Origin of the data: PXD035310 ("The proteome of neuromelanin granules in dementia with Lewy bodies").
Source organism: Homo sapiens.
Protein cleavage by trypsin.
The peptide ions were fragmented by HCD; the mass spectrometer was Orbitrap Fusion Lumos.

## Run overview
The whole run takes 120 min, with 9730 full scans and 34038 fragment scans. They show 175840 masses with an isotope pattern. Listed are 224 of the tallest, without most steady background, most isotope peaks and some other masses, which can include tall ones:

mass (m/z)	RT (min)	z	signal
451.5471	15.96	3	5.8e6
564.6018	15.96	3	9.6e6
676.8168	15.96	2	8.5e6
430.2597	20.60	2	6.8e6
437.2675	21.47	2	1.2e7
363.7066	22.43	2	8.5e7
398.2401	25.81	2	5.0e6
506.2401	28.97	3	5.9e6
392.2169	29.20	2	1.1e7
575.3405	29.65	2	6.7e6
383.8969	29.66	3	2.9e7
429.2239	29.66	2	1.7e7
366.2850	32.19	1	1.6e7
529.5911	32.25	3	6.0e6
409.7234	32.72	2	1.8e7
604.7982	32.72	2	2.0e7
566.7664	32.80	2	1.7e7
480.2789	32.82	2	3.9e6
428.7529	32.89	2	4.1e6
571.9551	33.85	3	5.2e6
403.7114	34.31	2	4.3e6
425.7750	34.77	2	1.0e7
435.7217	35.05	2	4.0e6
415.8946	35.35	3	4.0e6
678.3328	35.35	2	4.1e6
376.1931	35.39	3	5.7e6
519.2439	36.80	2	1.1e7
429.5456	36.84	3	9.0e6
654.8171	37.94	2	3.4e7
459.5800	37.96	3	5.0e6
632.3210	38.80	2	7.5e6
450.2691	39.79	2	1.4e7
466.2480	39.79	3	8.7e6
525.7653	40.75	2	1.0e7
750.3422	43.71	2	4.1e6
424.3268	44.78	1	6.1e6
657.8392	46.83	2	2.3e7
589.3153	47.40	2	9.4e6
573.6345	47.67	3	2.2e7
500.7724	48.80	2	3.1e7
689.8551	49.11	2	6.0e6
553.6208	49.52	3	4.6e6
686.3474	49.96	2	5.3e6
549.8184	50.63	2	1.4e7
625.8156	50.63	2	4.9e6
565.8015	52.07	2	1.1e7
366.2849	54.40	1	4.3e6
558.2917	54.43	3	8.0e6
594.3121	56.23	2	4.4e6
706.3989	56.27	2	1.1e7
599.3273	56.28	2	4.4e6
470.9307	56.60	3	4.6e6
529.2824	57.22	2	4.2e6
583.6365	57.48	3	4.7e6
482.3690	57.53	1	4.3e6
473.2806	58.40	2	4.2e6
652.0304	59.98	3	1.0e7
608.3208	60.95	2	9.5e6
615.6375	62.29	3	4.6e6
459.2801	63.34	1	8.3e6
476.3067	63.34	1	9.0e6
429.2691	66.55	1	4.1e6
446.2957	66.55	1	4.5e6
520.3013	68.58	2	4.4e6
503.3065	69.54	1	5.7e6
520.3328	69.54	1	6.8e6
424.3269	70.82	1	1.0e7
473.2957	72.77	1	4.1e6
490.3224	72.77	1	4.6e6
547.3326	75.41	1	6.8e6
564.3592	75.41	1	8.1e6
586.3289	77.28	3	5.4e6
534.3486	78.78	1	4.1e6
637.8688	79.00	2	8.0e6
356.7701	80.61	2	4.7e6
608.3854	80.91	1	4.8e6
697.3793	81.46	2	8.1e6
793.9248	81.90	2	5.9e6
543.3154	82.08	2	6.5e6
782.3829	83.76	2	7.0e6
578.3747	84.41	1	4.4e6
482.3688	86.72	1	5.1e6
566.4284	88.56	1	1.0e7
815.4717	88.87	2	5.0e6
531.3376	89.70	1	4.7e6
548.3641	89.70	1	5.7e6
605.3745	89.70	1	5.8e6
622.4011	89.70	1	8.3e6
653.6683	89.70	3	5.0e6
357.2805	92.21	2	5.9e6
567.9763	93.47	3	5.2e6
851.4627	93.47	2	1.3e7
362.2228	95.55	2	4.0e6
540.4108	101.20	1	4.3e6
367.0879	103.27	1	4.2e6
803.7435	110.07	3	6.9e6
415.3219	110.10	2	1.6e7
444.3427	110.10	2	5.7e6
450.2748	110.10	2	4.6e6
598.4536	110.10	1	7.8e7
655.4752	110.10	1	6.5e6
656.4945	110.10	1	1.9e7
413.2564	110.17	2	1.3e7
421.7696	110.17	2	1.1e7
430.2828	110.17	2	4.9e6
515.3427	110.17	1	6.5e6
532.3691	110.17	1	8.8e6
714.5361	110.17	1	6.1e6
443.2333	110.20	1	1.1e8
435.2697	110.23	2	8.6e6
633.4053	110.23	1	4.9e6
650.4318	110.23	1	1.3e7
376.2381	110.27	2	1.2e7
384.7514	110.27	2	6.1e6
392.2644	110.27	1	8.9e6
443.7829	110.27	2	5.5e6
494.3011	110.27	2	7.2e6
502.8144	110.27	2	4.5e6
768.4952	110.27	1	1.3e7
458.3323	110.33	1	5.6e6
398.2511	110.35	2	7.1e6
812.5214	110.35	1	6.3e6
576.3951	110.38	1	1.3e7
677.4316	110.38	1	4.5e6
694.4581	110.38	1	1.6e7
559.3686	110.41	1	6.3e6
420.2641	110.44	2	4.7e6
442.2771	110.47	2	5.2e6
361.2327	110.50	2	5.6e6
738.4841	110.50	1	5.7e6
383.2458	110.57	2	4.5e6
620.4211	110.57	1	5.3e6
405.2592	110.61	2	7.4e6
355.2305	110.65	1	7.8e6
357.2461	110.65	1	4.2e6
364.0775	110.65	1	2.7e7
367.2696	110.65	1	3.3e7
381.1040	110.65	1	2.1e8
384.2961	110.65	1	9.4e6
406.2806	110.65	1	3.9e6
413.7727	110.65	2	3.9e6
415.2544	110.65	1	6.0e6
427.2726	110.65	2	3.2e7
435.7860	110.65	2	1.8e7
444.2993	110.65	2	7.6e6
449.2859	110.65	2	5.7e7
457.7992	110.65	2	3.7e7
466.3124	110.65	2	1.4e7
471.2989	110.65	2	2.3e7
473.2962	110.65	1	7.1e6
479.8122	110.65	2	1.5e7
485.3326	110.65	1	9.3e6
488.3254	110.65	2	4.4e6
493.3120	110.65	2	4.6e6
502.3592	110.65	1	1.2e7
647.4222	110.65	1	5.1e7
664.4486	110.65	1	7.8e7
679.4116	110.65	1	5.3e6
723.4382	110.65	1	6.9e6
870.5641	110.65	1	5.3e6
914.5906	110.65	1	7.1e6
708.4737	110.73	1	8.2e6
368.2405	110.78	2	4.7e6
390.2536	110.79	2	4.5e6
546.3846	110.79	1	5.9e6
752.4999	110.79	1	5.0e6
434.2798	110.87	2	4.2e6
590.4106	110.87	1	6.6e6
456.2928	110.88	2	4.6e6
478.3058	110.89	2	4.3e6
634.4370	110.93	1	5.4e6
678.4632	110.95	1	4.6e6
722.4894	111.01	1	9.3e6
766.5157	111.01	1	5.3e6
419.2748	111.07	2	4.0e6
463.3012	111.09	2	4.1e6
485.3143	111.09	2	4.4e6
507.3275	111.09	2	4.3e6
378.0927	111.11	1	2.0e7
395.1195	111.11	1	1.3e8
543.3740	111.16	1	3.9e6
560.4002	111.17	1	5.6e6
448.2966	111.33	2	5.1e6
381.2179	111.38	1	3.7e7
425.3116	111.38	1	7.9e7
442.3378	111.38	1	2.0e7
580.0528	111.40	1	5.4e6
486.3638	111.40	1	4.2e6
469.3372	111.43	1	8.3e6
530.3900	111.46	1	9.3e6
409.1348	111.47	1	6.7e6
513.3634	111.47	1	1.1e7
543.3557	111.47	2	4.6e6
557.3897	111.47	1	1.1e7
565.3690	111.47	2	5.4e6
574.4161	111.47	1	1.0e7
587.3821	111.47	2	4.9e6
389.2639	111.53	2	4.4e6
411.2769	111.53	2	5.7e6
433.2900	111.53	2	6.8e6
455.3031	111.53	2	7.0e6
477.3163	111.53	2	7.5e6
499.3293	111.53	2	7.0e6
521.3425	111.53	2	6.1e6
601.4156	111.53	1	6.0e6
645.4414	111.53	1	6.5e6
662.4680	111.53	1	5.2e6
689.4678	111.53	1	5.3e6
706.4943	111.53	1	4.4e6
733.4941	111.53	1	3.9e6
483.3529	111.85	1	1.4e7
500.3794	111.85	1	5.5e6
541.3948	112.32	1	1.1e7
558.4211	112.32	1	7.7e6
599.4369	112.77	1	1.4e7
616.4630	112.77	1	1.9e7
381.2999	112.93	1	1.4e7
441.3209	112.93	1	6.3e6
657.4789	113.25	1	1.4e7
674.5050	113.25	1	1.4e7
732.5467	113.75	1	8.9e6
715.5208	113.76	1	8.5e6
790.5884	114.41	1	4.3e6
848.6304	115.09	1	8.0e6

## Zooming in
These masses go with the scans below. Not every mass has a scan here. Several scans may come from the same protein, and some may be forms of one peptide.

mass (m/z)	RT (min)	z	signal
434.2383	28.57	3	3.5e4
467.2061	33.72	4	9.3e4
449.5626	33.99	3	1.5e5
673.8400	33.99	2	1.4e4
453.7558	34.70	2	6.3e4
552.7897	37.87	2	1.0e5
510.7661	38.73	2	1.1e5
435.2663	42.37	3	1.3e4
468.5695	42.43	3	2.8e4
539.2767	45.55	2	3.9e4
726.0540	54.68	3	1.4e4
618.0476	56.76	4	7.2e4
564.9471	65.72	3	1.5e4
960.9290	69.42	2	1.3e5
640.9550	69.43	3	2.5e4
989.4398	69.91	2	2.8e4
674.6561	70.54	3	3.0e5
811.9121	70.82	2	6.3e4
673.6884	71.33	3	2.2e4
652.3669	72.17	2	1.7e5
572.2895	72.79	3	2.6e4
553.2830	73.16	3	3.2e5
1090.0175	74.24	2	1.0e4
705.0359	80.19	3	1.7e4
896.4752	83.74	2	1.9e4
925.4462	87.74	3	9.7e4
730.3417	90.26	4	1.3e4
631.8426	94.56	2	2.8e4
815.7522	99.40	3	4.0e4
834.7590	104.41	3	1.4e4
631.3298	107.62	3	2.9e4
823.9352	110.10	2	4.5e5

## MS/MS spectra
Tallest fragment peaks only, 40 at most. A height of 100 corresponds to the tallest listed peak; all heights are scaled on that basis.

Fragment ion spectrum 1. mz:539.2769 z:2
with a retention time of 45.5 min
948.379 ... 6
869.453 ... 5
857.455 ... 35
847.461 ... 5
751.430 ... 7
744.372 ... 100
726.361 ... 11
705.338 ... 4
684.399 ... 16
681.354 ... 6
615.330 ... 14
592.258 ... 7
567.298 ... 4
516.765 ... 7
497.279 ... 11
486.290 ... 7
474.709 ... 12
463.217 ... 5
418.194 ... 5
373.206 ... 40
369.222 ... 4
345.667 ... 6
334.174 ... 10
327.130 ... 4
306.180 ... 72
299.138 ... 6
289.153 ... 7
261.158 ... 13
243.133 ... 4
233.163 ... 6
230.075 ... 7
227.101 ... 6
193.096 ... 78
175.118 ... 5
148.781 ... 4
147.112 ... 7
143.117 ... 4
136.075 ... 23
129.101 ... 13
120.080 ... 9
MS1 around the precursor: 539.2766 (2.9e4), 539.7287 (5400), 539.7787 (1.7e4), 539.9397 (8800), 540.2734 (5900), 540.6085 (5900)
Sequence: [+57.0215]-YLEELPEK
Confidence: 85%
Competing matches: something unlisted (15%)
Source protein: Glutathione S-transferase Mu 1 (GSTM1, P09488) (or a close relative)
Ions assigned: 129.101 y1-H2O+, 136.075 immonium Y, 147.112 y1+, 193.096 a1+, 227.101 int PE, 243.133 int LE, 306.180 a2+, 334.174 b2+, 373.206 y3+, 463.217 b3+, 486.290 y4+, 592.258 b4+, 615.330 y5+, 705.338 b5+, 726.361 y6-H2O+, 744.372 y6+, 857.455 y7+

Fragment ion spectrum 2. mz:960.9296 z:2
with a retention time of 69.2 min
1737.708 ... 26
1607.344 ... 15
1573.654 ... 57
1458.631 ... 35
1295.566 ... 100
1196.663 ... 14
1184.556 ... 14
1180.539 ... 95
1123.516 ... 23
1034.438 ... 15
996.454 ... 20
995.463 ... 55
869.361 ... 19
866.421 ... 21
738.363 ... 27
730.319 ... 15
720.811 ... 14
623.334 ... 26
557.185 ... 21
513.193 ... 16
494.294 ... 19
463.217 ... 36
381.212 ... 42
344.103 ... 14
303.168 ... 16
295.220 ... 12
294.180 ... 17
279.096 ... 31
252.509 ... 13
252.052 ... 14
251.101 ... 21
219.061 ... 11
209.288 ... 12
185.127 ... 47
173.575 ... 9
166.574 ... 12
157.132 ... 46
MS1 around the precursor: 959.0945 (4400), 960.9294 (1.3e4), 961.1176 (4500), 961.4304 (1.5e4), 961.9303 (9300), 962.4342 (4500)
Sequence: ALYDYDGQEQDELSFK
Confidence: 99%
Competing matches: nothing close
Source protein: Protein kinase C and casein kinase substrate in neurons protein 1 (PACSIN1, Q9BY11)
Ions assigned: 157.132 a2+, 185.127 b2+, 251.101 int YD-CO, 279.096 int YD, 294.180 y2+, 381.212 y3+, 463.217 b4+, 494.294 y4+, 557.185 int YDYD, 623.334 y5+, 720.811 y12-H2O++, 738.363 y6+, 866.421 y7+, 995.463 y8+, 1123.516 y9+, 1180.539 y10+, 1295.566 y11+, 1458.631 y12+, 1573.654 y13+

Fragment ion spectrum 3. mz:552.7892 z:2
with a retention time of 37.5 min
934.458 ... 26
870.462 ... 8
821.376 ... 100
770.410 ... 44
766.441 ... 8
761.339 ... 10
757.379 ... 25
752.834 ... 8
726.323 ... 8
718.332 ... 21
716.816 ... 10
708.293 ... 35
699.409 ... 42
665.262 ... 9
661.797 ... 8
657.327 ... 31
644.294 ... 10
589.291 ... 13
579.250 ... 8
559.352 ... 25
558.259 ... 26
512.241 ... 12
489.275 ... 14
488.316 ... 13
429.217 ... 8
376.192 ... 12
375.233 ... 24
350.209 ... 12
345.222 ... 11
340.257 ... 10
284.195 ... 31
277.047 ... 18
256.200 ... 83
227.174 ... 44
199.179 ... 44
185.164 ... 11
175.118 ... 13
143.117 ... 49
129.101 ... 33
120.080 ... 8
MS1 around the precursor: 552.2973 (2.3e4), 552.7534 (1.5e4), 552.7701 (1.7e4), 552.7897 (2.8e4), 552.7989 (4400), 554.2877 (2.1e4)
Sequence: [+57.0215]-LLIEM[+15.9949]EQR
Confidence: 85%
Competing matches: something unlisted (15%)
Source protein: Creatine kinase B-type (CKB, P12277)
Ions assigned: 143.117 a1+, 175.118 y1+, 256.200 a2+, 284.195 b2+, 579.250 y4+, 644.294 y5-CH4SO+, 708.293 y5+, 757.379 y6-CH4SO+, 821.376 y6+, 870.462 y7-CH4SO+, 934.458 y7+

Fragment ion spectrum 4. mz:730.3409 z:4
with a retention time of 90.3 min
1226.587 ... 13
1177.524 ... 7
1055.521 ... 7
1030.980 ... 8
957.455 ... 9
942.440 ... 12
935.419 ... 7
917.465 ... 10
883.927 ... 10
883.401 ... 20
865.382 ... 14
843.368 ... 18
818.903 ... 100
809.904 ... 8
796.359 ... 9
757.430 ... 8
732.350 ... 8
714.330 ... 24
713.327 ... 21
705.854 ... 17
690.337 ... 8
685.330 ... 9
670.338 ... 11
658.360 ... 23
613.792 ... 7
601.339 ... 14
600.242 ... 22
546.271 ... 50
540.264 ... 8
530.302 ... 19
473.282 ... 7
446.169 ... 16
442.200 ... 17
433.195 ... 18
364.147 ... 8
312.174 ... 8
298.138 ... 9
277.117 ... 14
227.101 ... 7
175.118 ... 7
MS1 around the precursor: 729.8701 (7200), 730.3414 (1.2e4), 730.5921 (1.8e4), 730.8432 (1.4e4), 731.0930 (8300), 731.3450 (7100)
Sequence: unassigned

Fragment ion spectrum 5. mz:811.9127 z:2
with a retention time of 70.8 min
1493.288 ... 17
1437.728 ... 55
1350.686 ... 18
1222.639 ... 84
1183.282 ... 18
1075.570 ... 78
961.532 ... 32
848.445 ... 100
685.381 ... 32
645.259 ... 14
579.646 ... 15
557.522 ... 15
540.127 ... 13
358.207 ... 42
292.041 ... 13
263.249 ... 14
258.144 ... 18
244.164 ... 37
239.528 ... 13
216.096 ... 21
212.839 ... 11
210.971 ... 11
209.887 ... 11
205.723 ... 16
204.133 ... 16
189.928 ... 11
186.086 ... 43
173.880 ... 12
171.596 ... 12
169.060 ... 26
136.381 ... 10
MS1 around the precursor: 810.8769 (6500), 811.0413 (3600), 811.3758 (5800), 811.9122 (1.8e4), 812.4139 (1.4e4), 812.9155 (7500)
Sequence: GQSQFNIYEVVNPK
Confidence: 99%
Competing matches: nothing close
Source protein: Copine-5 (CPNE5, Q9HCH3)
Ions assigned: 169.060 b2-NH3+, 186.086 b2+, 216.096 int QS, 244.164 y2+, 358.207 y3+, 645.259 b6-NH3+, 685.381 y6+, 848.445 y7+, 961.532 y8+, 1075.570 y9+, 1222.639 y10+, 1350.686 y11+, 1437.728 y12+

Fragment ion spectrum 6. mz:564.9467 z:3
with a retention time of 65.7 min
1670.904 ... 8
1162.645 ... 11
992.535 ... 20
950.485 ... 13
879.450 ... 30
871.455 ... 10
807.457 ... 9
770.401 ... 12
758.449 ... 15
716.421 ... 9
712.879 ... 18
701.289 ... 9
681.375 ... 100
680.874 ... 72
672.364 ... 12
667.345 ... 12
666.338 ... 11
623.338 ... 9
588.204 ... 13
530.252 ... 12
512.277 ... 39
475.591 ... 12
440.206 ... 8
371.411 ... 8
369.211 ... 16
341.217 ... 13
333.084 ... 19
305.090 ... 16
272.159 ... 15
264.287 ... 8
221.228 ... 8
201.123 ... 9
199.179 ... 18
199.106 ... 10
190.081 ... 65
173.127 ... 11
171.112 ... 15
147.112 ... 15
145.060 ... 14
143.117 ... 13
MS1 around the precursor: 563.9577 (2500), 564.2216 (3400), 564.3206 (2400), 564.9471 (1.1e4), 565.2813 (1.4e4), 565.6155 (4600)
Sequence: [+57.0215]-DC[+57.0215]PTGILNVDEFKK
Confidence: 85%
Competing matches: D[+57.0215]C[+57.0215]PTGILNVDEFKK (5%)
The fragments leave the site open.
Source protein: Neuron-specific calcium-binding protein hippocalcin (HPCA, P84074)
Ions assigned, assuming the first: 145.060 a1+, 147.112 y1+, 272.159 int TGI, 305.090 a2+, 333.084 b2+, 341.217 int ILN, 369.211 int PTGI, 588.204 b5+, 623.338 y11-H2O++, 666.338 y5+, 672.364 y12-NH3++, 680.874 y12++, 681.375 y12++ iso1, 701.289 b6+, 879.450 y7+, 992.535 y8+, 1162.645 y10+

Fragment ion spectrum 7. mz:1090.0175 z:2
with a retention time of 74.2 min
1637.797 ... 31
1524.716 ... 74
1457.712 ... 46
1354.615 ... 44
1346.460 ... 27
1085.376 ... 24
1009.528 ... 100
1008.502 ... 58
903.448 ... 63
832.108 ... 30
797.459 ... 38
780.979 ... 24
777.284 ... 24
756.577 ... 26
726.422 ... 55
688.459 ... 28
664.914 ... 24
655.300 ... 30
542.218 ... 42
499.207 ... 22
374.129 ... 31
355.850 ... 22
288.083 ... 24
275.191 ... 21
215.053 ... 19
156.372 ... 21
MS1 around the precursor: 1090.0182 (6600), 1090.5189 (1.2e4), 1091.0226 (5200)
Sequence: [+57.0215]-NSDPALGLDDDPDAPAAQLAR
Confidence: 30%
Competing matches: NSD[+57.0215]PALGLDDDPDAPAAQLAR (5%); something unlisted (65%)
The fragments leave the site open.
Source protein: ProSAAS (PCSK1N, Q9UHG2), if the peptide is right
Ions assigned, assuming the first: 374.129 b3+, 542.218 b5+, 655.300 b6+, 726.422 y7+, 797.459 y8+, 903.448 y18++, 1009.528 y10+, 1354.615 y13+, 1524.716 y15+, 1637.797 y16+

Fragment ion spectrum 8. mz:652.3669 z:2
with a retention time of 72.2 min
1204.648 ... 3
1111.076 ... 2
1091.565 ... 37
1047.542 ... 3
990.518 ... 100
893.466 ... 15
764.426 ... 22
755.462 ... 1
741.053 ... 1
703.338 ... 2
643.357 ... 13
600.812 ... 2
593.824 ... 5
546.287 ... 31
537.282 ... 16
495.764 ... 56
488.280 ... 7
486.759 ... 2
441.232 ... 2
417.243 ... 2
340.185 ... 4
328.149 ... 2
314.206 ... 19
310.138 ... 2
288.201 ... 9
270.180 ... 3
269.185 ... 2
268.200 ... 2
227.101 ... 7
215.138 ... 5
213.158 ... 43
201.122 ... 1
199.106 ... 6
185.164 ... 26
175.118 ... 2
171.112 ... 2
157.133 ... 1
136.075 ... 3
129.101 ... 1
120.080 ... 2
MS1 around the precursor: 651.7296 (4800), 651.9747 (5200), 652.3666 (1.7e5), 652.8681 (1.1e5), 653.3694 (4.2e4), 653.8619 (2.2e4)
Sequence: VLTPELYAELR
Confidence: 99%
Competing matches: nothing close
Source protein: Creatine kinase B-type (CKB, P12277)
Ions assigned: 136.075 immonium Y, 171.112 int TP-CO, 175.118 y1+, 185.164 a2+, 199.106 int TP, 213.158 b2+, 215.138 int LT, 227.101 int PE, 288.201 y2+, 310.138 int TPE-H2O, 314.206 b3+, 328.149 int TPE, 340.185 int PEL, 417.243 y3+, 441.232 int LTPE, 486.759 y8-H2O++, 488.280 y4+, 495.764 y8++, 537.282 y9-H2O++, 546.287 y9++, 593.824 y10-H2O++, 643.357 precursor-H2O++, 764.426 y6+, 893.466 y7+, 990.518 y8+, 1091.565 y9+, 1204.648 y10+

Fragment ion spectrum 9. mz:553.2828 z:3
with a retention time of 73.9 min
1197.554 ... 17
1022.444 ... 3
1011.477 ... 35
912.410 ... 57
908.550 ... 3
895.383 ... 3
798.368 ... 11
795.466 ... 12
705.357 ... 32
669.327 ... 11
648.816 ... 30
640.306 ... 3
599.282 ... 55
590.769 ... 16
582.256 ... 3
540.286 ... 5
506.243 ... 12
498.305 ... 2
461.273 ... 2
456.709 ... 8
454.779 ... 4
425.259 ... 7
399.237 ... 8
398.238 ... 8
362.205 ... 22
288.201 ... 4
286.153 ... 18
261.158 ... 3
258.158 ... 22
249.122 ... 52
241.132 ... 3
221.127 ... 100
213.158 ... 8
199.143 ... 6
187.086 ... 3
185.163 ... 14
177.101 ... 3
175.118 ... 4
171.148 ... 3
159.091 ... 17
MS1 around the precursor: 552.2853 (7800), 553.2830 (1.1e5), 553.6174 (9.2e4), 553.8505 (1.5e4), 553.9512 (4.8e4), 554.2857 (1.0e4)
Sequence: TFLVWVNEEDHLR
Confidence: 99%
Competing matches: nothing close
Source protein: Creatine kinase B-type (CKB, P12277)
Ions assigned: 159.091 immonium W, 175.118 y1+, 185.163 int LV-CO, 213.158 int LV, 221.127 a2+, 249.122 b2+, 258.158 int VW-CO, 261.158 int FL, 286.153 int VW, 288.201 y2+, 362.205 b3+, 399.237 int LVW, 425.259 y3+, 456.709 y7++, 461.273 b4+, 498.305 int LVWV, 506.243 y8++, 540.286 y4+, 590.769 y9-NH3++, 599.282 y9++, 640.306 y10-NH3++, 648.816 y10++, 669.327 y5+, 705.357 y11++, 798.368 y6+, 895.383 y7-NH3+, 912.410 y7+, 1011.477 y8+, 1197.554 y9+

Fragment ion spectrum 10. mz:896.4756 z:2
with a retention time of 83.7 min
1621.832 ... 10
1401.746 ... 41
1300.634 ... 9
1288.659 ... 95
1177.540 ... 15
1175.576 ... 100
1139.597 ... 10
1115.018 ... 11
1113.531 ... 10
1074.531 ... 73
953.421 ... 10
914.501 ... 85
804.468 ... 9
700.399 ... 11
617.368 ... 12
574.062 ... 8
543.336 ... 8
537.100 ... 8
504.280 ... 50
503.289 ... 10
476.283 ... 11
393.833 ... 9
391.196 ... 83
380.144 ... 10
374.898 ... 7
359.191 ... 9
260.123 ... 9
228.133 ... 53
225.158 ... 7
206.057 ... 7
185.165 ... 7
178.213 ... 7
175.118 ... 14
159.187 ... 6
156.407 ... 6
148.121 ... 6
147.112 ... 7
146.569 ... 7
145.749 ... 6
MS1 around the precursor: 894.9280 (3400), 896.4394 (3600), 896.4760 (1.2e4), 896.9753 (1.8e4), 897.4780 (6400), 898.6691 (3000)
Sequence: [+57.0215]-LGYILTC[+57.0215]PSNLGTGLR
Confidence: 85%
Competing matches: something unlisted (15%)
Source protein: Creatine kinase B-type (CKB, P12277) (or a close relative)
Ions assigned: 175.118 y1+, 228.133 b2+, 391.196 b3+, 476.283 a4+, 503.289 y5+, 504.280 b4+, 617.368 b5+, 700.399 b6-H2O+, 914.501 y9+, 1074.531 y10+, 1175.576 y11+, 1288.659 y12+, 1401.746 y13+, 1621.832 y15+

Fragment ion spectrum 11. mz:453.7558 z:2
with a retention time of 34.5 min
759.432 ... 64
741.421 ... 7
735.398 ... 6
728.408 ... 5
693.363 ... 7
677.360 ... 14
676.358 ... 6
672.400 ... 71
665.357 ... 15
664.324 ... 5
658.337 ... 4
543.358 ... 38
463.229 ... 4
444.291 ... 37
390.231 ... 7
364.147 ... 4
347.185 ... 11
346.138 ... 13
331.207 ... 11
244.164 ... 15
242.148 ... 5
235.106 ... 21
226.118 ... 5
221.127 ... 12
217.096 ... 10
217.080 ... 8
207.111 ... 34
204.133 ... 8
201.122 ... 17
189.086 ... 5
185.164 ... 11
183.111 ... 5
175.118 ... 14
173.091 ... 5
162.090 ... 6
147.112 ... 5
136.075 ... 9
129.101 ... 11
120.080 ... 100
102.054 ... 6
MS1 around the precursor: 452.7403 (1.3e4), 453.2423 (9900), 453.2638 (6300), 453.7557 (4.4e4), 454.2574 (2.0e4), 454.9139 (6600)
Sequence: FSEVLK[+27.9949]R
Confidence: 90%
Competing matches: nothing close
Source protein: Creatine kinase B-type (CKB, P12277)
Ions assigned: 102.054 immonium E, 120.080 immonium F, 175.118 y1+, 189.086 int SE-CO, 207.111 a2+, 217.080 int SE, 217.096 b2-H2O+, 235.106 b2+, 331.207 y2+, 346.138 b3-H2O+, 364.147 b3+, 444.291 y3+, 543.358 y4+, 672.400 y5+, 741.421 y6-H2O+, 759.432 y6+

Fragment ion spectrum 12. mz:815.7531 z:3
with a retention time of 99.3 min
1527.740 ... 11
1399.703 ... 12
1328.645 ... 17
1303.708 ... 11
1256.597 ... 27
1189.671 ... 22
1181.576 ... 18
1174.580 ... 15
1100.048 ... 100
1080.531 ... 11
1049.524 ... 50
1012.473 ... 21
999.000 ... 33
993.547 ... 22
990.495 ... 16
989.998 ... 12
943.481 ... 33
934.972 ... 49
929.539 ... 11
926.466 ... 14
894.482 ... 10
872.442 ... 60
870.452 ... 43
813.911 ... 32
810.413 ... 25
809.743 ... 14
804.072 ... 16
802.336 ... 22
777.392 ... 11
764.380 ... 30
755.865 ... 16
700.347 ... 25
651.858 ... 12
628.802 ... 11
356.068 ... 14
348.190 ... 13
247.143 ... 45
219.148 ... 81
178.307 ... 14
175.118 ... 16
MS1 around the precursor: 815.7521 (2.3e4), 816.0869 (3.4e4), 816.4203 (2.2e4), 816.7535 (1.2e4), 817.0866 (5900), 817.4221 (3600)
Sequence: VFTTQELVQAFTHAPATLEADR
Confidence: 99%
Competing matches: nothing close
Source protein: Activator of 90 kDa heat shock protein ATPase homolog 1 (AHSA1, O95433)
Ions assigned: 175.118 y1+, 219.148 a2+, 247.143 b2+, 348.190 b3+, 700.347 y13++, 755.865 y14-NH3++, 764.380 y14++, 809.743 precursor-H2O+++, 813.911 y15++, 870.452 y16++, 872.442 y8+, 934.972 y17++, 943.481 y9+, 989.998 y18-H2O++, 990.495 y18-NH3++, 999.000 y18++, 1049.524 y19++, 1080.531 y10+, 1100.048 y20++, 1181.576 y11+, 1328.645 y12+, 1527.740 y14+

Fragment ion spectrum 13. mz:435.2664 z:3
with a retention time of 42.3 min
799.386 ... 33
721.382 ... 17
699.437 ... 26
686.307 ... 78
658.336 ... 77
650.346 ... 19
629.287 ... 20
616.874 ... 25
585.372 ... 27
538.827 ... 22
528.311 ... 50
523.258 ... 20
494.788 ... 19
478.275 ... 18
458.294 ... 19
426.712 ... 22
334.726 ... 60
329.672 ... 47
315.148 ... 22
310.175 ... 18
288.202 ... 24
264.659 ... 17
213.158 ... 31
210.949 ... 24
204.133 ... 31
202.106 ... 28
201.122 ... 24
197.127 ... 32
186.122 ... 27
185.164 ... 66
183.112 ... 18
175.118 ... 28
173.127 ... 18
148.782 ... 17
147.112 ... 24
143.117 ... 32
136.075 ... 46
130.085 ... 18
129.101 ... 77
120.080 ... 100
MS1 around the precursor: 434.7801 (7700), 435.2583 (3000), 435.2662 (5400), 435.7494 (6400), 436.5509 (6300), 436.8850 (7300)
Sequence: AGVHIK[+57.0215]LPNLGK
Confidence: 60%
Competing matches: AGVH[+57.0215]IKLPNLGK (10%); something unlisted (30%)
The fragments leave the site open.
Source protein: Creatine kinase B-type (CKB, P12277), if the peptide is right
Ions assigned, assuming the first: 129.101 y1-H2O+, 130.085 y1-NH3+, 147.112 y1+, 186.122 y2-H2O+, 204.133 y2+, 264.659 y5++, 478.275 b5+, 528.311 y5+, 538.827 y9++, 616.874 y11++

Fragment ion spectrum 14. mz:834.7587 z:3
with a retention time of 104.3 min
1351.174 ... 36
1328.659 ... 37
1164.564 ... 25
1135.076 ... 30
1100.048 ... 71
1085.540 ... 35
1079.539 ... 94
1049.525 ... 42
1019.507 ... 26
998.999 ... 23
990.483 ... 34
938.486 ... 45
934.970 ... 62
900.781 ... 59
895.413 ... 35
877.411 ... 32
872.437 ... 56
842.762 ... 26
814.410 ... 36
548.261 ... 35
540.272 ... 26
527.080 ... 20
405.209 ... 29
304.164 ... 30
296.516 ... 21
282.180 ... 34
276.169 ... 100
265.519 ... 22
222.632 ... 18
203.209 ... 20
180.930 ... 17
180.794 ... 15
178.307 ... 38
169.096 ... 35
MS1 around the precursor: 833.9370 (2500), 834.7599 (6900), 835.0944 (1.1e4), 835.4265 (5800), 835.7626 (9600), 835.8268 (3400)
Sequence: [+57.0215]-VFTTQELVQAFTHAPATLEADR
Confidence: 30%
Competing matches: something unlisted (70%)
Source protein: Activator of 90 kDa heat shock protein ATPase homolog 1 (AHSA1, O95433), if the peptide is right
Ions assigned: 169.096 int AP, 276.169 a2+, 304.164 b2+, 405.209 b3+, 872.437 y8+, 934.970 y17++, 990.483 y18-NH3++, 998.999 y18++, 1049.525 y19++, 1085.540 b9-H2O+, 1100.048 y20++, 1164.564 b21++, 1328.659 y12+

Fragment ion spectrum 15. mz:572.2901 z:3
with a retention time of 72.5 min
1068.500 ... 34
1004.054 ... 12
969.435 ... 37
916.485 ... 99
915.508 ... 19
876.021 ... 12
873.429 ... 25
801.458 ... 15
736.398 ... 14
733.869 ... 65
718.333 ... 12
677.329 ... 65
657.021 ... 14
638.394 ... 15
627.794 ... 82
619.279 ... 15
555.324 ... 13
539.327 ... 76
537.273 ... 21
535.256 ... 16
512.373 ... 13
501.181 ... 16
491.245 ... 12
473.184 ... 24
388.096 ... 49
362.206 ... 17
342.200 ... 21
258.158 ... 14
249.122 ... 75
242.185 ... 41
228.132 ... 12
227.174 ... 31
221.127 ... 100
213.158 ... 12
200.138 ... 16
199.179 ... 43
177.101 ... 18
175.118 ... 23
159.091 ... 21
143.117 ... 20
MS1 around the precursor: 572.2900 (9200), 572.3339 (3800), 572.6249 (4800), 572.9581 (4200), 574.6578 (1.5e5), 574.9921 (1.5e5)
Sequence: TFLVWVNEEDH[+57.0215]LR
Confidence: 40%
Competing matches: TFLVWVNEED[+57.0215]HLR (10%); TFLVWVNE[+57.0215]EDHLR (10%); TFLVWVNEE[+57.0215]DHLR (10%); something unlisted (30%)
The fragments leave the site open.
Source protein: Creatine kinase B-type (CKB, P12277), if the peptide is right
Ions assigned, assuming the first: 159.091 immonium W, 175.118 y1+, 213.158 int LV, 221.127 a2+, 249.122 b2+, 362.206 b3+, 619.279 y9-NH3++, 627.794 y9++, 677.329 y10++, 733.869 y11++, 969.435 y7+, 1068.500 y8+

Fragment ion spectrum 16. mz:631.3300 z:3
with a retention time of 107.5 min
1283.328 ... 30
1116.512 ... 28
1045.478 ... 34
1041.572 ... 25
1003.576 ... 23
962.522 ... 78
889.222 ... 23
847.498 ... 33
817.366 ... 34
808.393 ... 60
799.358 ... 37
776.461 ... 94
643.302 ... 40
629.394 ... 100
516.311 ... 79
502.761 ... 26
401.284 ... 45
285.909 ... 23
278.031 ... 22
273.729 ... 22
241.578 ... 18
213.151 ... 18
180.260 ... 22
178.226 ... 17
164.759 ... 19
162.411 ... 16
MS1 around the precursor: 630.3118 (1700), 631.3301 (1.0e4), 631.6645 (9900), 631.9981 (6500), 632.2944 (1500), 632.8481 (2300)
Sequence: [+57.0215]-KNDEVSSLDAFLDLIR
Confidence: 50%
Competing matches: K[+57.0215]NDEVSSLDAFLDLIR (10%); KND[+57.0215]EVSSLDAFLDLIR (5%); something unlisted (35%)
The fragments leave the site open.
Source protein: Excitatory amino acid transporter 2 (SLC1A2, P43004), if the peptide is right
Ions assigned, assuming the first: 401.284 y3+, 516.311 y4+, 629.394 y5+, 643.302 b5+, 776.461 y6+, 799.358 b7-H2O+, 817.366 b7+, 847.498 y7+, 962.522 y8+, 1045.478 b9+, 1116.512 b10+

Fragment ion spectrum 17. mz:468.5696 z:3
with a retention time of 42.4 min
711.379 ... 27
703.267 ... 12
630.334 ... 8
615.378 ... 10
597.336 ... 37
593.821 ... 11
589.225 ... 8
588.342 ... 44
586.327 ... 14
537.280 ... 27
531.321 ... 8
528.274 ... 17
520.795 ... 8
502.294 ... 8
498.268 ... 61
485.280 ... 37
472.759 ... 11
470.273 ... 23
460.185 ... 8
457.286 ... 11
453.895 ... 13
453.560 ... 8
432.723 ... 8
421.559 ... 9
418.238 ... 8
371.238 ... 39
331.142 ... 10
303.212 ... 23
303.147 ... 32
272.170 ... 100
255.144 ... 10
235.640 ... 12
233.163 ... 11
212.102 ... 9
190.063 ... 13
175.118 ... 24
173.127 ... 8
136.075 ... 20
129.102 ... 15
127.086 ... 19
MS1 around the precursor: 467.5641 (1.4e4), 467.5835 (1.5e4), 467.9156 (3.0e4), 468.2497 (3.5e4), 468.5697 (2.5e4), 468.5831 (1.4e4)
Sequence: [+57.0215]-C[+57.0215]LEENLGIDKR
Confidence: 90%
Competing matches: nothing close
Source protein: Excitatory amino acid transporter 2 (SLC1A2, P43004)
Ions assigned: 175.118 y1+, 190.063 a1+, 303.147 a2+, 303.212 y2+, 331.142 b2+, 418.238 y3+, 460.185 b3+, 472.759 y8++, 528.274 y9-H2O++, 531.321 y4+, 537.280 y9++, 588.342 y5+, 589.225 b4+, 593.821 y10++, 703.267 b5+

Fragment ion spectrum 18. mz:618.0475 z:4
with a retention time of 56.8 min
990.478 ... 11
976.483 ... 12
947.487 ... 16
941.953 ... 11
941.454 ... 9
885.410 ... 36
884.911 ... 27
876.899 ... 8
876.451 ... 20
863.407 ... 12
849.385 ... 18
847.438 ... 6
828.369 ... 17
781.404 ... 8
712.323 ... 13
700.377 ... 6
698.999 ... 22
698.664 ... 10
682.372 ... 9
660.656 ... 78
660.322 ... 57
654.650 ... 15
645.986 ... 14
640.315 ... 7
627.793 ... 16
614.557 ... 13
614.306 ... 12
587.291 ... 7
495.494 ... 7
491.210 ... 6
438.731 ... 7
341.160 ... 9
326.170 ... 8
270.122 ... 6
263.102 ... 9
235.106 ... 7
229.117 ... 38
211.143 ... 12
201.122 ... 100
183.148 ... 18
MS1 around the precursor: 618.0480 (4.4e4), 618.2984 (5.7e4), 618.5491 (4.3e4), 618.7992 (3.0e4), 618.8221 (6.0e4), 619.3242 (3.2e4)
Sequence: DLFDPIIEDR[+0.9840]HGGYKPSDEHK
Confidence: 35%
Competing matches: something unlisted (65%)
Source protein: Creatine kinase B-type (CKB, P12277), if the peptide is right
Ions assigned: 183.148 int PI-CO, 201.122 a2+, 211.143 int PI, 229.117 b2+, 235.106 int FD-CO, 263.102 int FD, 326.170 int DPI, 491.210 b4+, 627.793 y11++, 660.322 y17+++, 660.656 y17+++ iso1, 698.664 y18+++, 698.999 y18+++ iso1, 712.323 y6+, 828.369 y14++, 884.911 y15++, 885.410 y15++ iso1, 941.454 y16++, 941.953 y16++ iso1

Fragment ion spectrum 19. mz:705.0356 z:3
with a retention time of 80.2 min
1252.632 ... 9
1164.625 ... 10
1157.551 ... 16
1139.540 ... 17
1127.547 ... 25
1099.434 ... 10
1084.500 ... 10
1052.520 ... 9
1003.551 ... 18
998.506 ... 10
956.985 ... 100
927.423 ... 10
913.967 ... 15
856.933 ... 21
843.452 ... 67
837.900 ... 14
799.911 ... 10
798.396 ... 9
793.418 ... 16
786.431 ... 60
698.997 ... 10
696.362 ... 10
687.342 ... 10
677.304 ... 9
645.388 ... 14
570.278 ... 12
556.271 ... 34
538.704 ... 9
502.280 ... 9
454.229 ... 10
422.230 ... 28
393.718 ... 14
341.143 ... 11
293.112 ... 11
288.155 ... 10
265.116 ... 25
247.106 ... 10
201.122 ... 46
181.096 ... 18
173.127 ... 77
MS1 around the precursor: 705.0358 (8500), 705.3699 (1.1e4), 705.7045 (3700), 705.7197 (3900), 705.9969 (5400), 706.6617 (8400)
Sequence: SLSLGGHVGFDSLPD[+57.0215]QLVSK
Confidence: 35%
Competing matches: something unlisted (65%)
Source protein: Septin-8 (SEPTIN8, Q92599), if the peptide is right
Ions assigned: 173.127 a2+, 201.122 b2+, 288.155 b3+, 422.230 y7++, 570.278 b12-H2O++, 799.911 y14++, 843.452 y7+, 856.933 y16++, 956.985 y18++, 1052.520 b11-H2O+, 1139.540 b12-H2O+, 1157.551 b12+, 1252.632 b13-H2O+

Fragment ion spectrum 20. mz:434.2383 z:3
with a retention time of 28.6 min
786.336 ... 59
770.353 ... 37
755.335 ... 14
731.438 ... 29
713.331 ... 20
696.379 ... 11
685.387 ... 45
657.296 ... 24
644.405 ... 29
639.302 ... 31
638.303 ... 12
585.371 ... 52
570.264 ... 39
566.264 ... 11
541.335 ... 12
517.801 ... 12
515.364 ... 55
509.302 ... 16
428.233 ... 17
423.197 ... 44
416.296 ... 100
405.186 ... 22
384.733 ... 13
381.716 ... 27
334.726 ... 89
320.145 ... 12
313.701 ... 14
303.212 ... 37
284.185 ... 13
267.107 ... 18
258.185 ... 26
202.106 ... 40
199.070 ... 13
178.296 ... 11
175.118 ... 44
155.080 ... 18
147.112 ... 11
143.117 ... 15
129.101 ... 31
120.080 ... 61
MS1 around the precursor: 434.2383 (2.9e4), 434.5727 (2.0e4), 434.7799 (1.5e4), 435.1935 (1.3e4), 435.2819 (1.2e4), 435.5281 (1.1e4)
Sequence: HEK[+27.9949]FSEVLKR
Confidence: 90%
Competing matches: nothing close
Source protein: Creatine kinase B-type (CKB, P12277)
Ions assigned: 120.080 immonium F, 175.118 y1+, 258.185 y4++, 267.107 b2+, 303.212 y2+, 313.701 y5-H2O++, 320.145 b5-H2O++, 405.186 b3-H2O+, 416.296 y3+, 423.197 b3+, 428.233 precursor-H2O+++, 515.364 y4+, 517.801 y8++, 570.264 b4+, 644.405 y5+, 657.296 b5+, 731.438 y6+, 786.336 b6+

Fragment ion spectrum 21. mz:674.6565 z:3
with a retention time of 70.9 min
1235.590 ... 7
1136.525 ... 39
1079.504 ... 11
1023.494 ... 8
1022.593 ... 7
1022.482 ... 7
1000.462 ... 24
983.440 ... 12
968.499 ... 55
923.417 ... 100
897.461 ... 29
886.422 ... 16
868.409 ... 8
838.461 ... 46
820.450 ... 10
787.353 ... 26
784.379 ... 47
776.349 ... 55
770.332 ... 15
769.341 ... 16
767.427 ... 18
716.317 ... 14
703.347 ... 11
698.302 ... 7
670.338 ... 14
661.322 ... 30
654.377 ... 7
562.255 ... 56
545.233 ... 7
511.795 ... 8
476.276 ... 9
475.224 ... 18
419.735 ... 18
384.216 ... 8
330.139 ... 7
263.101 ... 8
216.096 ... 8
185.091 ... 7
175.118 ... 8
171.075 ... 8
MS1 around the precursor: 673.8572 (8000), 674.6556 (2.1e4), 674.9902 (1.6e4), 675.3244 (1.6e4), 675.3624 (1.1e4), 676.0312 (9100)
Sequence: [+57.0215]-GTGGVDTAAVGGVFDVSNADR
Confidence: 40%
Competing matches: something unlisted (60%)
Source protein: Creatine kinase B-type (CKB, P12277), if the peptide is right
Ions assigned: 175.118 y1+, 216.096 b2+, 263.101 int FD, 330.139 b4+, 475.224 y4+, 545.233 y5-NH3+, 562.255 y5+, 661.322 y6+, 698.302 b8-H2O+, 716.317 b8+, 769.341 b9-H2O+, 776.349 y7+, 787.353 b9+, 868.409 b10-H2O+, 886.422 b10+, 923.417 y8+, 1000.462 b12+, 1022.482 y9+, 1023.494 y9+ iso1, 1079.504 y10+, 1136.525 y11+, 1235.590 y12+

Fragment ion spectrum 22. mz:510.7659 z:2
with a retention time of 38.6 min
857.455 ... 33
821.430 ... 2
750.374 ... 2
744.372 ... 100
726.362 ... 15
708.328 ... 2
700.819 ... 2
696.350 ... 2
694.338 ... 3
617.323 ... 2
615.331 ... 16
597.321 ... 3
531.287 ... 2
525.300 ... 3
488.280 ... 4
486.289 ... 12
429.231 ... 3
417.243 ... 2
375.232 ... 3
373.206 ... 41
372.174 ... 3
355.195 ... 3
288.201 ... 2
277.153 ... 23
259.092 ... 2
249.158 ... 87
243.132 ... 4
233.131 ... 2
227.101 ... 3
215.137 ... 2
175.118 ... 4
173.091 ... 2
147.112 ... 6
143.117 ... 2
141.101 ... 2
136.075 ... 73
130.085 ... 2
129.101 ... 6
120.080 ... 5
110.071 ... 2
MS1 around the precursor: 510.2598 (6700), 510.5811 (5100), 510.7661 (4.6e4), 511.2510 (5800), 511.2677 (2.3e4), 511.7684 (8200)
Relative to scan 1, the neutral mass is about 57.02 Da lighter. The peaks in common include scan 1's y1+, y3+, y4+, y5+, y6+ and y7+. Shifted by that mass: that scan's b2+ to 277.153.
Sequence: YLEELPEK
Confidence: 99%
Competing matches: nothing close
Source protein: Glutathione S-transferase Mu 1 (GSTM1, P09488) (or a close relative)
Ions assigned: 129.101 y1-H2O+, 130.085 y1-NH3+, 136.075 immonium Y, 147.112 y1+, 215.137 int LE-CO, 227.101 int PE, 243.132 int LE, 249.158 a2+, 259.092 int EE, 277.153 b2+, 355.195 y3-H2O+, 372.174 int LEE, 373.206 y3+, 429.231 y7++, 486.289 y4+, 597.321 y5-H2O+, 615.331 y5+, 726.362 y6-H2O+, 744.372 y6+, 857.455 y7+

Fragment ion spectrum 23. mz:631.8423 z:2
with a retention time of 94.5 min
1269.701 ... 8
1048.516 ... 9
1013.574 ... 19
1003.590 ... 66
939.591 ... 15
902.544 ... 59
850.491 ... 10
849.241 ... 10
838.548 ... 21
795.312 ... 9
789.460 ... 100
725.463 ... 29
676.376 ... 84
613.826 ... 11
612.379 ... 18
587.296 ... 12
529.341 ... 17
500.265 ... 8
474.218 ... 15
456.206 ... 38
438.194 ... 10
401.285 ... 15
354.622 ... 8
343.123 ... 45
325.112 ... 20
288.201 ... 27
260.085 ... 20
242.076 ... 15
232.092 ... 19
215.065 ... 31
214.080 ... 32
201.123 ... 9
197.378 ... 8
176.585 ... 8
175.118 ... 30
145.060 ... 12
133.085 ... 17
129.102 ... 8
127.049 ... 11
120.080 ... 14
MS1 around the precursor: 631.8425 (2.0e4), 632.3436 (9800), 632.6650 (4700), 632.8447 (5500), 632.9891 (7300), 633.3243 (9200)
Sequence: not identified

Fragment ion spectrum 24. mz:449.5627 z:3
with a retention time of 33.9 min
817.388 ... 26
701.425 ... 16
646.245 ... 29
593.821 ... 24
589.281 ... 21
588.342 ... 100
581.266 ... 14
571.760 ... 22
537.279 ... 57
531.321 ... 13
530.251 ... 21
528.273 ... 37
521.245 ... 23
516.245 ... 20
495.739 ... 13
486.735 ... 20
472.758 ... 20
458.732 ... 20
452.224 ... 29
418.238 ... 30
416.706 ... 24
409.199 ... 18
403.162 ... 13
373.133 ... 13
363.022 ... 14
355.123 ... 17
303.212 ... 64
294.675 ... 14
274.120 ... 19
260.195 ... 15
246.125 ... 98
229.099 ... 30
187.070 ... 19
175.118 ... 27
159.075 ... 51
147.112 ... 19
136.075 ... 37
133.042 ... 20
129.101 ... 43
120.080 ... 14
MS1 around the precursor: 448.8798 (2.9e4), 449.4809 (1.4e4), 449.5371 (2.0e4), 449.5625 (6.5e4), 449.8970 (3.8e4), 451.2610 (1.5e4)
Relative to scan 17, this peptide measures about 57.02 Da lighter. The peaks in common include that scan's y1+, y2+, y3+, y4+, y5+, y8++, y9++ and y10++. Shifted by that mass: scan 17's b2+ to 274.120, b3+ to 403.162, b5+ to 646.245.
Sequence: C[+57.0215]LEENLGIDKR
Confidence: 99%
Competing matches: nothing close
Source protein: Excitatory amino acid transporter 2 (SLC1A2, P43004)
Ions assigned: 133.042 a1+, 175.118 y1+, 246.125 a2+, 274.120 b2+, 294.675 y5++, 303.212 y2+, 355.123 int EEN-H2O, 373.133 int EEN, 403.162 b3+, 418.238 y3+, 472.758 y8++, 528.273 y9-H2O++, 531.321 y4+, 537.279 y9++, 588.342 y5+, 593.821 y10++, 646.245 b5+, 701.425 y6+

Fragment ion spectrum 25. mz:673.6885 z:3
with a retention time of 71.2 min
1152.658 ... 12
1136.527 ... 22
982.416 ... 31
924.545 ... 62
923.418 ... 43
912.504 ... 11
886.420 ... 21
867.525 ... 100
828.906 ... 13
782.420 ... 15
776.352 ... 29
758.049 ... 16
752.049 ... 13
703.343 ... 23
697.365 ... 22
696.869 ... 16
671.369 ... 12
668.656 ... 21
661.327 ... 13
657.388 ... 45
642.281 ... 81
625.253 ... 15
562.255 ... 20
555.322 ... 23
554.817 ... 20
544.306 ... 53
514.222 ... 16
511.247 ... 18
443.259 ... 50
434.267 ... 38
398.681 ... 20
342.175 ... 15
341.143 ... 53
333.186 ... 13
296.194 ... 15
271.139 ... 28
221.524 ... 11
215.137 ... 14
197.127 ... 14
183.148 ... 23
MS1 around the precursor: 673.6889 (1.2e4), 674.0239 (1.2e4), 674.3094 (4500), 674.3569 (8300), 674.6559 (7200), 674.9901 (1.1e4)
Sequence: [+57.0215]-VNAGDQPGADLGPLITPQAK
Confidence: 70%
Competing matches: something unlisted (30%)
Source protein: Methylmalonate-semialdehyde/malonate-semialdehyde dehydrogenase [acylating], mitochondrial (ALDH6A1, Q02252), if the peptide is right
Ions assigned: 197.127 int IT-H2O, 215.137 int IT, 271.139 b2+, 341.143 int DQP, 342.175 b3+, 434.267 y8++, 443.259 y4+, 511.247 int PGADLG, 514.222 b5+, 544.306 y5+, 625.253 b6-NH3+, 642.281 b6+, 657.388 y6+, 867.525 y8+, 924.545 y9+, 982.416 b10+, 1152.658 y11+

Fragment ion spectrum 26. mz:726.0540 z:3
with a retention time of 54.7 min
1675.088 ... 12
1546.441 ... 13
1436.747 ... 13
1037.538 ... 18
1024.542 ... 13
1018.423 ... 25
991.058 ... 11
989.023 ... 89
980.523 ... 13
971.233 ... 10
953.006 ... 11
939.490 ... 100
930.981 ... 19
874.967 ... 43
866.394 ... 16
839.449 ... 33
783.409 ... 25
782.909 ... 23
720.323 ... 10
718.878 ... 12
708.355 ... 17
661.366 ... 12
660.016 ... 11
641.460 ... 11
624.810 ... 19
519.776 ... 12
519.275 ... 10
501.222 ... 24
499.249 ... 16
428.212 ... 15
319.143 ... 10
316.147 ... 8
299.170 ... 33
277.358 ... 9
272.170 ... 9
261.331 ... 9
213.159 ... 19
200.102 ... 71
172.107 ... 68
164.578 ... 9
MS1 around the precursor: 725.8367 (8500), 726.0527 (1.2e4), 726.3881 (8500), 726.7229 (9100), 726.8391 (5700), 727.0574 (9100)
Sequence: [+57.0215]-AAVEALQSQALHATSQQPLR
Confidence: 35%
Competing matches: something unlisted (65%)
Source protein: Septin-8 (SEPTIN8, Q92599), if the peptide is right
Ions assigned: 172.107 a2+, 200.102 b2+, 299.170 b3+, 428.212 b4+, 499.249 b5+, 519.275 y9++, 519.776 y9++ iso1, 718.878 y13++, 782.909 y14++, 783.409 y14++ iso1, 839.449 y15++, 874.967 y16++, 930.981 y17-NH3++, 939.490 y17++, 989.023 y18++, 1024.542 y19++, 1037.538 y9+, 1436.747 y13+

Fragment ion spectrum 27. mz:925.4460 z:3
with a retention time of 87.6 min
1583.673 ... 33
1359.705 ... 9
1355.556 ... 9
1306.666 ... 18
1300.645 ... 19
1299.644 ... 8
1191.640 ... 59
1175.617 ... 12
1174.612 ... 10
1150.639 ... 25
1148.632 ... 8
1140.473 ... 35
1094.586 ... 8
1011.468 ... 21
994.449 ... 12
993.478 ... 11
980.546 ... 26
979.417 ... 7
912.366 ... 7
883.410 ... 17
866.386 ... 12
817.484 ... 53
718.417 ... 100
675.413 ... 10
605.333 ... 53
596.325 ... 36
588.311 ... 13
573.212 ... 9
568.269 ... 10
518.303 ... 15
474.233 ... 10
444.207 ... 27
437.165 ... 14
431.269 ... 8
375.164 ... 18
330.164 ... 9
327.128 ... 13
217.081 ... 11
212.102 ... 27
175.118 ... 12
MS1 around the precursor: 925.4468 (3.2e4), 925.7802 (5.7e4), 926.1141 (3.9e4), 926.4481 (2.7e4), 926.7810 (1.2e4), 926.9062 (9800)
Sequence: TDLNPDNLQGGDDLDPNYVLSSR[+0.9840]VR
Confidence: 90%
Competing matches: nothing close
Source protein: Creatine kinase B-type (CKB, P12277)
Ions assigned: 175.118 y1+, 212.102 int NP, 217.081 b2+, 327.128 int NPD, 330.164 b3+, 375.164 int PNY, 431.269 y3+, 444.207 b4+, 474.233 int PNYV, 518.303 y4+, 568.269 int PDNLQ, 588.311 y5-NH3+, 596.325 y10++, 605.333 y5+, 718.417 y6+, 817.484 y7+, 866.386 b8-NH3+, 883.410 b8+, 980.546 y8+, 994.449 b9-NH3+, 1011.468 b9+, 1094.586 y9+, 1174.612 y10-NH3+, 1175.617 y10-NH3+ iso1, 1191.640 y10+, 1306.666 y11+, 1355.556 b13+, 1583.673 b15+

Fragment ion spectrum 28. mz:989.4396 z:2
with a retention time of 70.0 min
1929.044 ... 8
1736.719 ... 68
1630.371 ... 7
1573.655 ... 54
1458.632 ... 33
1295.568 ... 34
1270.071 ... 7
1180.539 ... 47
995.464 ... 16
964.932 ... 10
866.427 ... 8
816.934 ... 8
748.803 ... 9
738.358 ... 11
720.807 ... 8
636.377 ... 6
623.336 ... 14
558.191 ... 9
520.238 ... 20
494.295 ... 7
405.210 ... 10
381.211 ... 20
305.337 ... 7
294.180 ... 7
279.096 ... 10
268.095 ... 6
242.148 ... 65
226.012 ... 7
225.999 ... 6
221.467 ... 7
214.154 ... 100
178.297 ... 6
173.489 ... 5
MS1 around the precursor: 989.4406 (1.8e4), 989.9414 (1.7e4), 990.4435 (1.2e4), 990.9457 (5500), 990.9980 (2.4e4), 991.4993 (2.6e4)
Relative to scan 2, this peptide measures about 57.02 Da heavier. Recurring here: that scan's y5+, y6+, y7+, y8+, y10+, y11+, y12+ and y13+. Moved by the same mass: that scan's b2+ to 242.148, b4+ to 520.238.
Sequence: [+57.0215]-ALYDYDGQEQDELSFK
Confidence: 65%
Competing matches: something unlisted (35%)
Source protein: Protein kinase C and casein kinase substrate in neurons protein 1 (PACSIN1, Q9BY11), if the peptide is right
Ions assigned: 214.154 a2+, 242.148 b2+, 279.096 int YD, 294.180 y2+, 381.211 y3+, 405.210 b3+, 494.295 y4+, 520.238 b4+, 623.336 y5+, 720.807 y12-H2O++, 738.358 y6+, 866.427 y7+, 995.464 y8+, 1180.539 y10+, 1295.568 y11+, 1458.632 y12+, 1573.655 y13+, 1736.719 y14+

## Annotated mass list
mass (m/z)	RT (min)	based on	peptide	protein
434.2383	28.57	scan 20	HEK[+27.9949]FSEVLKR	CKB
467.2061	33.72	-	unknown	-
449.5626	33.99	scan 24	C[+57.0215]LEENLGIDKR	SLC1A2
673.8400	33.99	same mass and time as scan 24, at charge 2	C[+57.0215]LEENLGIDKR	SLC1A2
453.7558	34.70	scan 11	FSEVLK[+27.9949]R	CKB
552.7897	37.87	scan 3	[+57.0215]-LLIEM[+15.9949]EQR	CKB
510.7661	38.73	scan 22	YLEELPEK	GSTM1 (or a close relative)
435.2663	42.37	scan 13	AGVHIK[+57.0215]LPNLGK (uncertain)	CKB, if the peptide is right
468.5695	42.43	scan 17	[+57.0215]-C[+57.0215]LEENLGIDKR	SLC1A2
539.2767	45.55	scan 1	[+57.0215]-YLEELPEK	GSTM1 (or a close relative)
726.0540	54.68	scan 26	[+57.0215]-AAVEALQSQALHATSQQPLR (only a guess)	SEPTIN8, if the peptide is right
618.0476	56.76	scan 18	DLFDPIIEDR[+0.9840]HGGYKPSDEHK (only a guess)	CKB, if the peptide is right
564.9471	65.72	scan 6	[+57.0215]-DC[+57.0215]PTGILNVDEFKK (site uncertain)	HPCA
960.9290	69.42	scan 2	ALYDYDGQEQDELSFK	PACSIN1
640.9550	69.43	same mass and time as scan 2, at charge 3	ALYDYDGQEQDELSFK	PACSIN1
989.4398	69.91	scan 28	[+57.0215]-ALYDYDGQEQDELSFK (uncertain)	PACSIN1, if the peptide is right
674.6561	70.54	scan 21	[+57.0215]-GTGGVDTAAVGGVFDVSNADR (only a guess)	CKB, if the peptide is right
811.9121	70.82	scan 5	GQSQFNIYEVVNPK	CPNE5
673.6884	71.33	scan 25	[+57.0215]-VNAGDQPGADLGPLITPQAK (uncertain)	ALDH6A1, if the peptide is right
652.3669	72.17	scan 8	VLTPELYAELR	CKB
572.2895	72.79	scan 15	TFLVWVNEEDH[+57.0215]LR (only a guess)	CKB, if the peptide is right
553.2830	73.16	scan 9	TFLVWVNEEDHLR	CKB
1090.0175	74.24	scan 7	[+57.0215]-NSDPALGLDDDPDAPAAQLAR (only a guess)	PCSK1N, if the peptide is right
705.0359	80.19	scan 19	SLSLGGHVGFDSLPD[+57.0215]QLVSK (only a guess)	SEPTIN8, if the peptide is right
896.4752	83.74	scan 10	[+57.0215]-LGYILTC[+57.0215]PSNLGTGLR	CKB (or a close relative)
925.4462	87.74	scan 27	TDLNPDNLQGGDDLDPNYVLSSR[+0.9840]VR	CKB
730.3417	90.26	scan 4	unknown	-
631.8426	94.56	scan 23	unknown	-
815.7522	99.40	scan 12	VFTTQELVQAFTHAPATLEADR	AHSA1
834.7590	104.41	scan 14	[+57.0215]-VFTTQELVQAFTHAPATLEADR (only a guess)	AHSA1, if the peptide is right
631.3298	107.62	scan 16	[+57.0215]-KNDEVSSLDAFLDLIR (uncertain)	SLC1A2, if the peptide is right
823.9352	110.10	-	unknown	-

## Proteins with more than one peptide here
- Scans 3, 8, 9, 10, 11, 20 and 27: 7 peptides of Creatine kinase B-type (CKB, P12277). These scans cover residues 33-43, 108-132, 224-236, 277-292, 305-314 and 359-366 of its 381 residues. 1 of the peptides could also come from a close relative. Scans 13, 15, 18 and 21 may belong here too.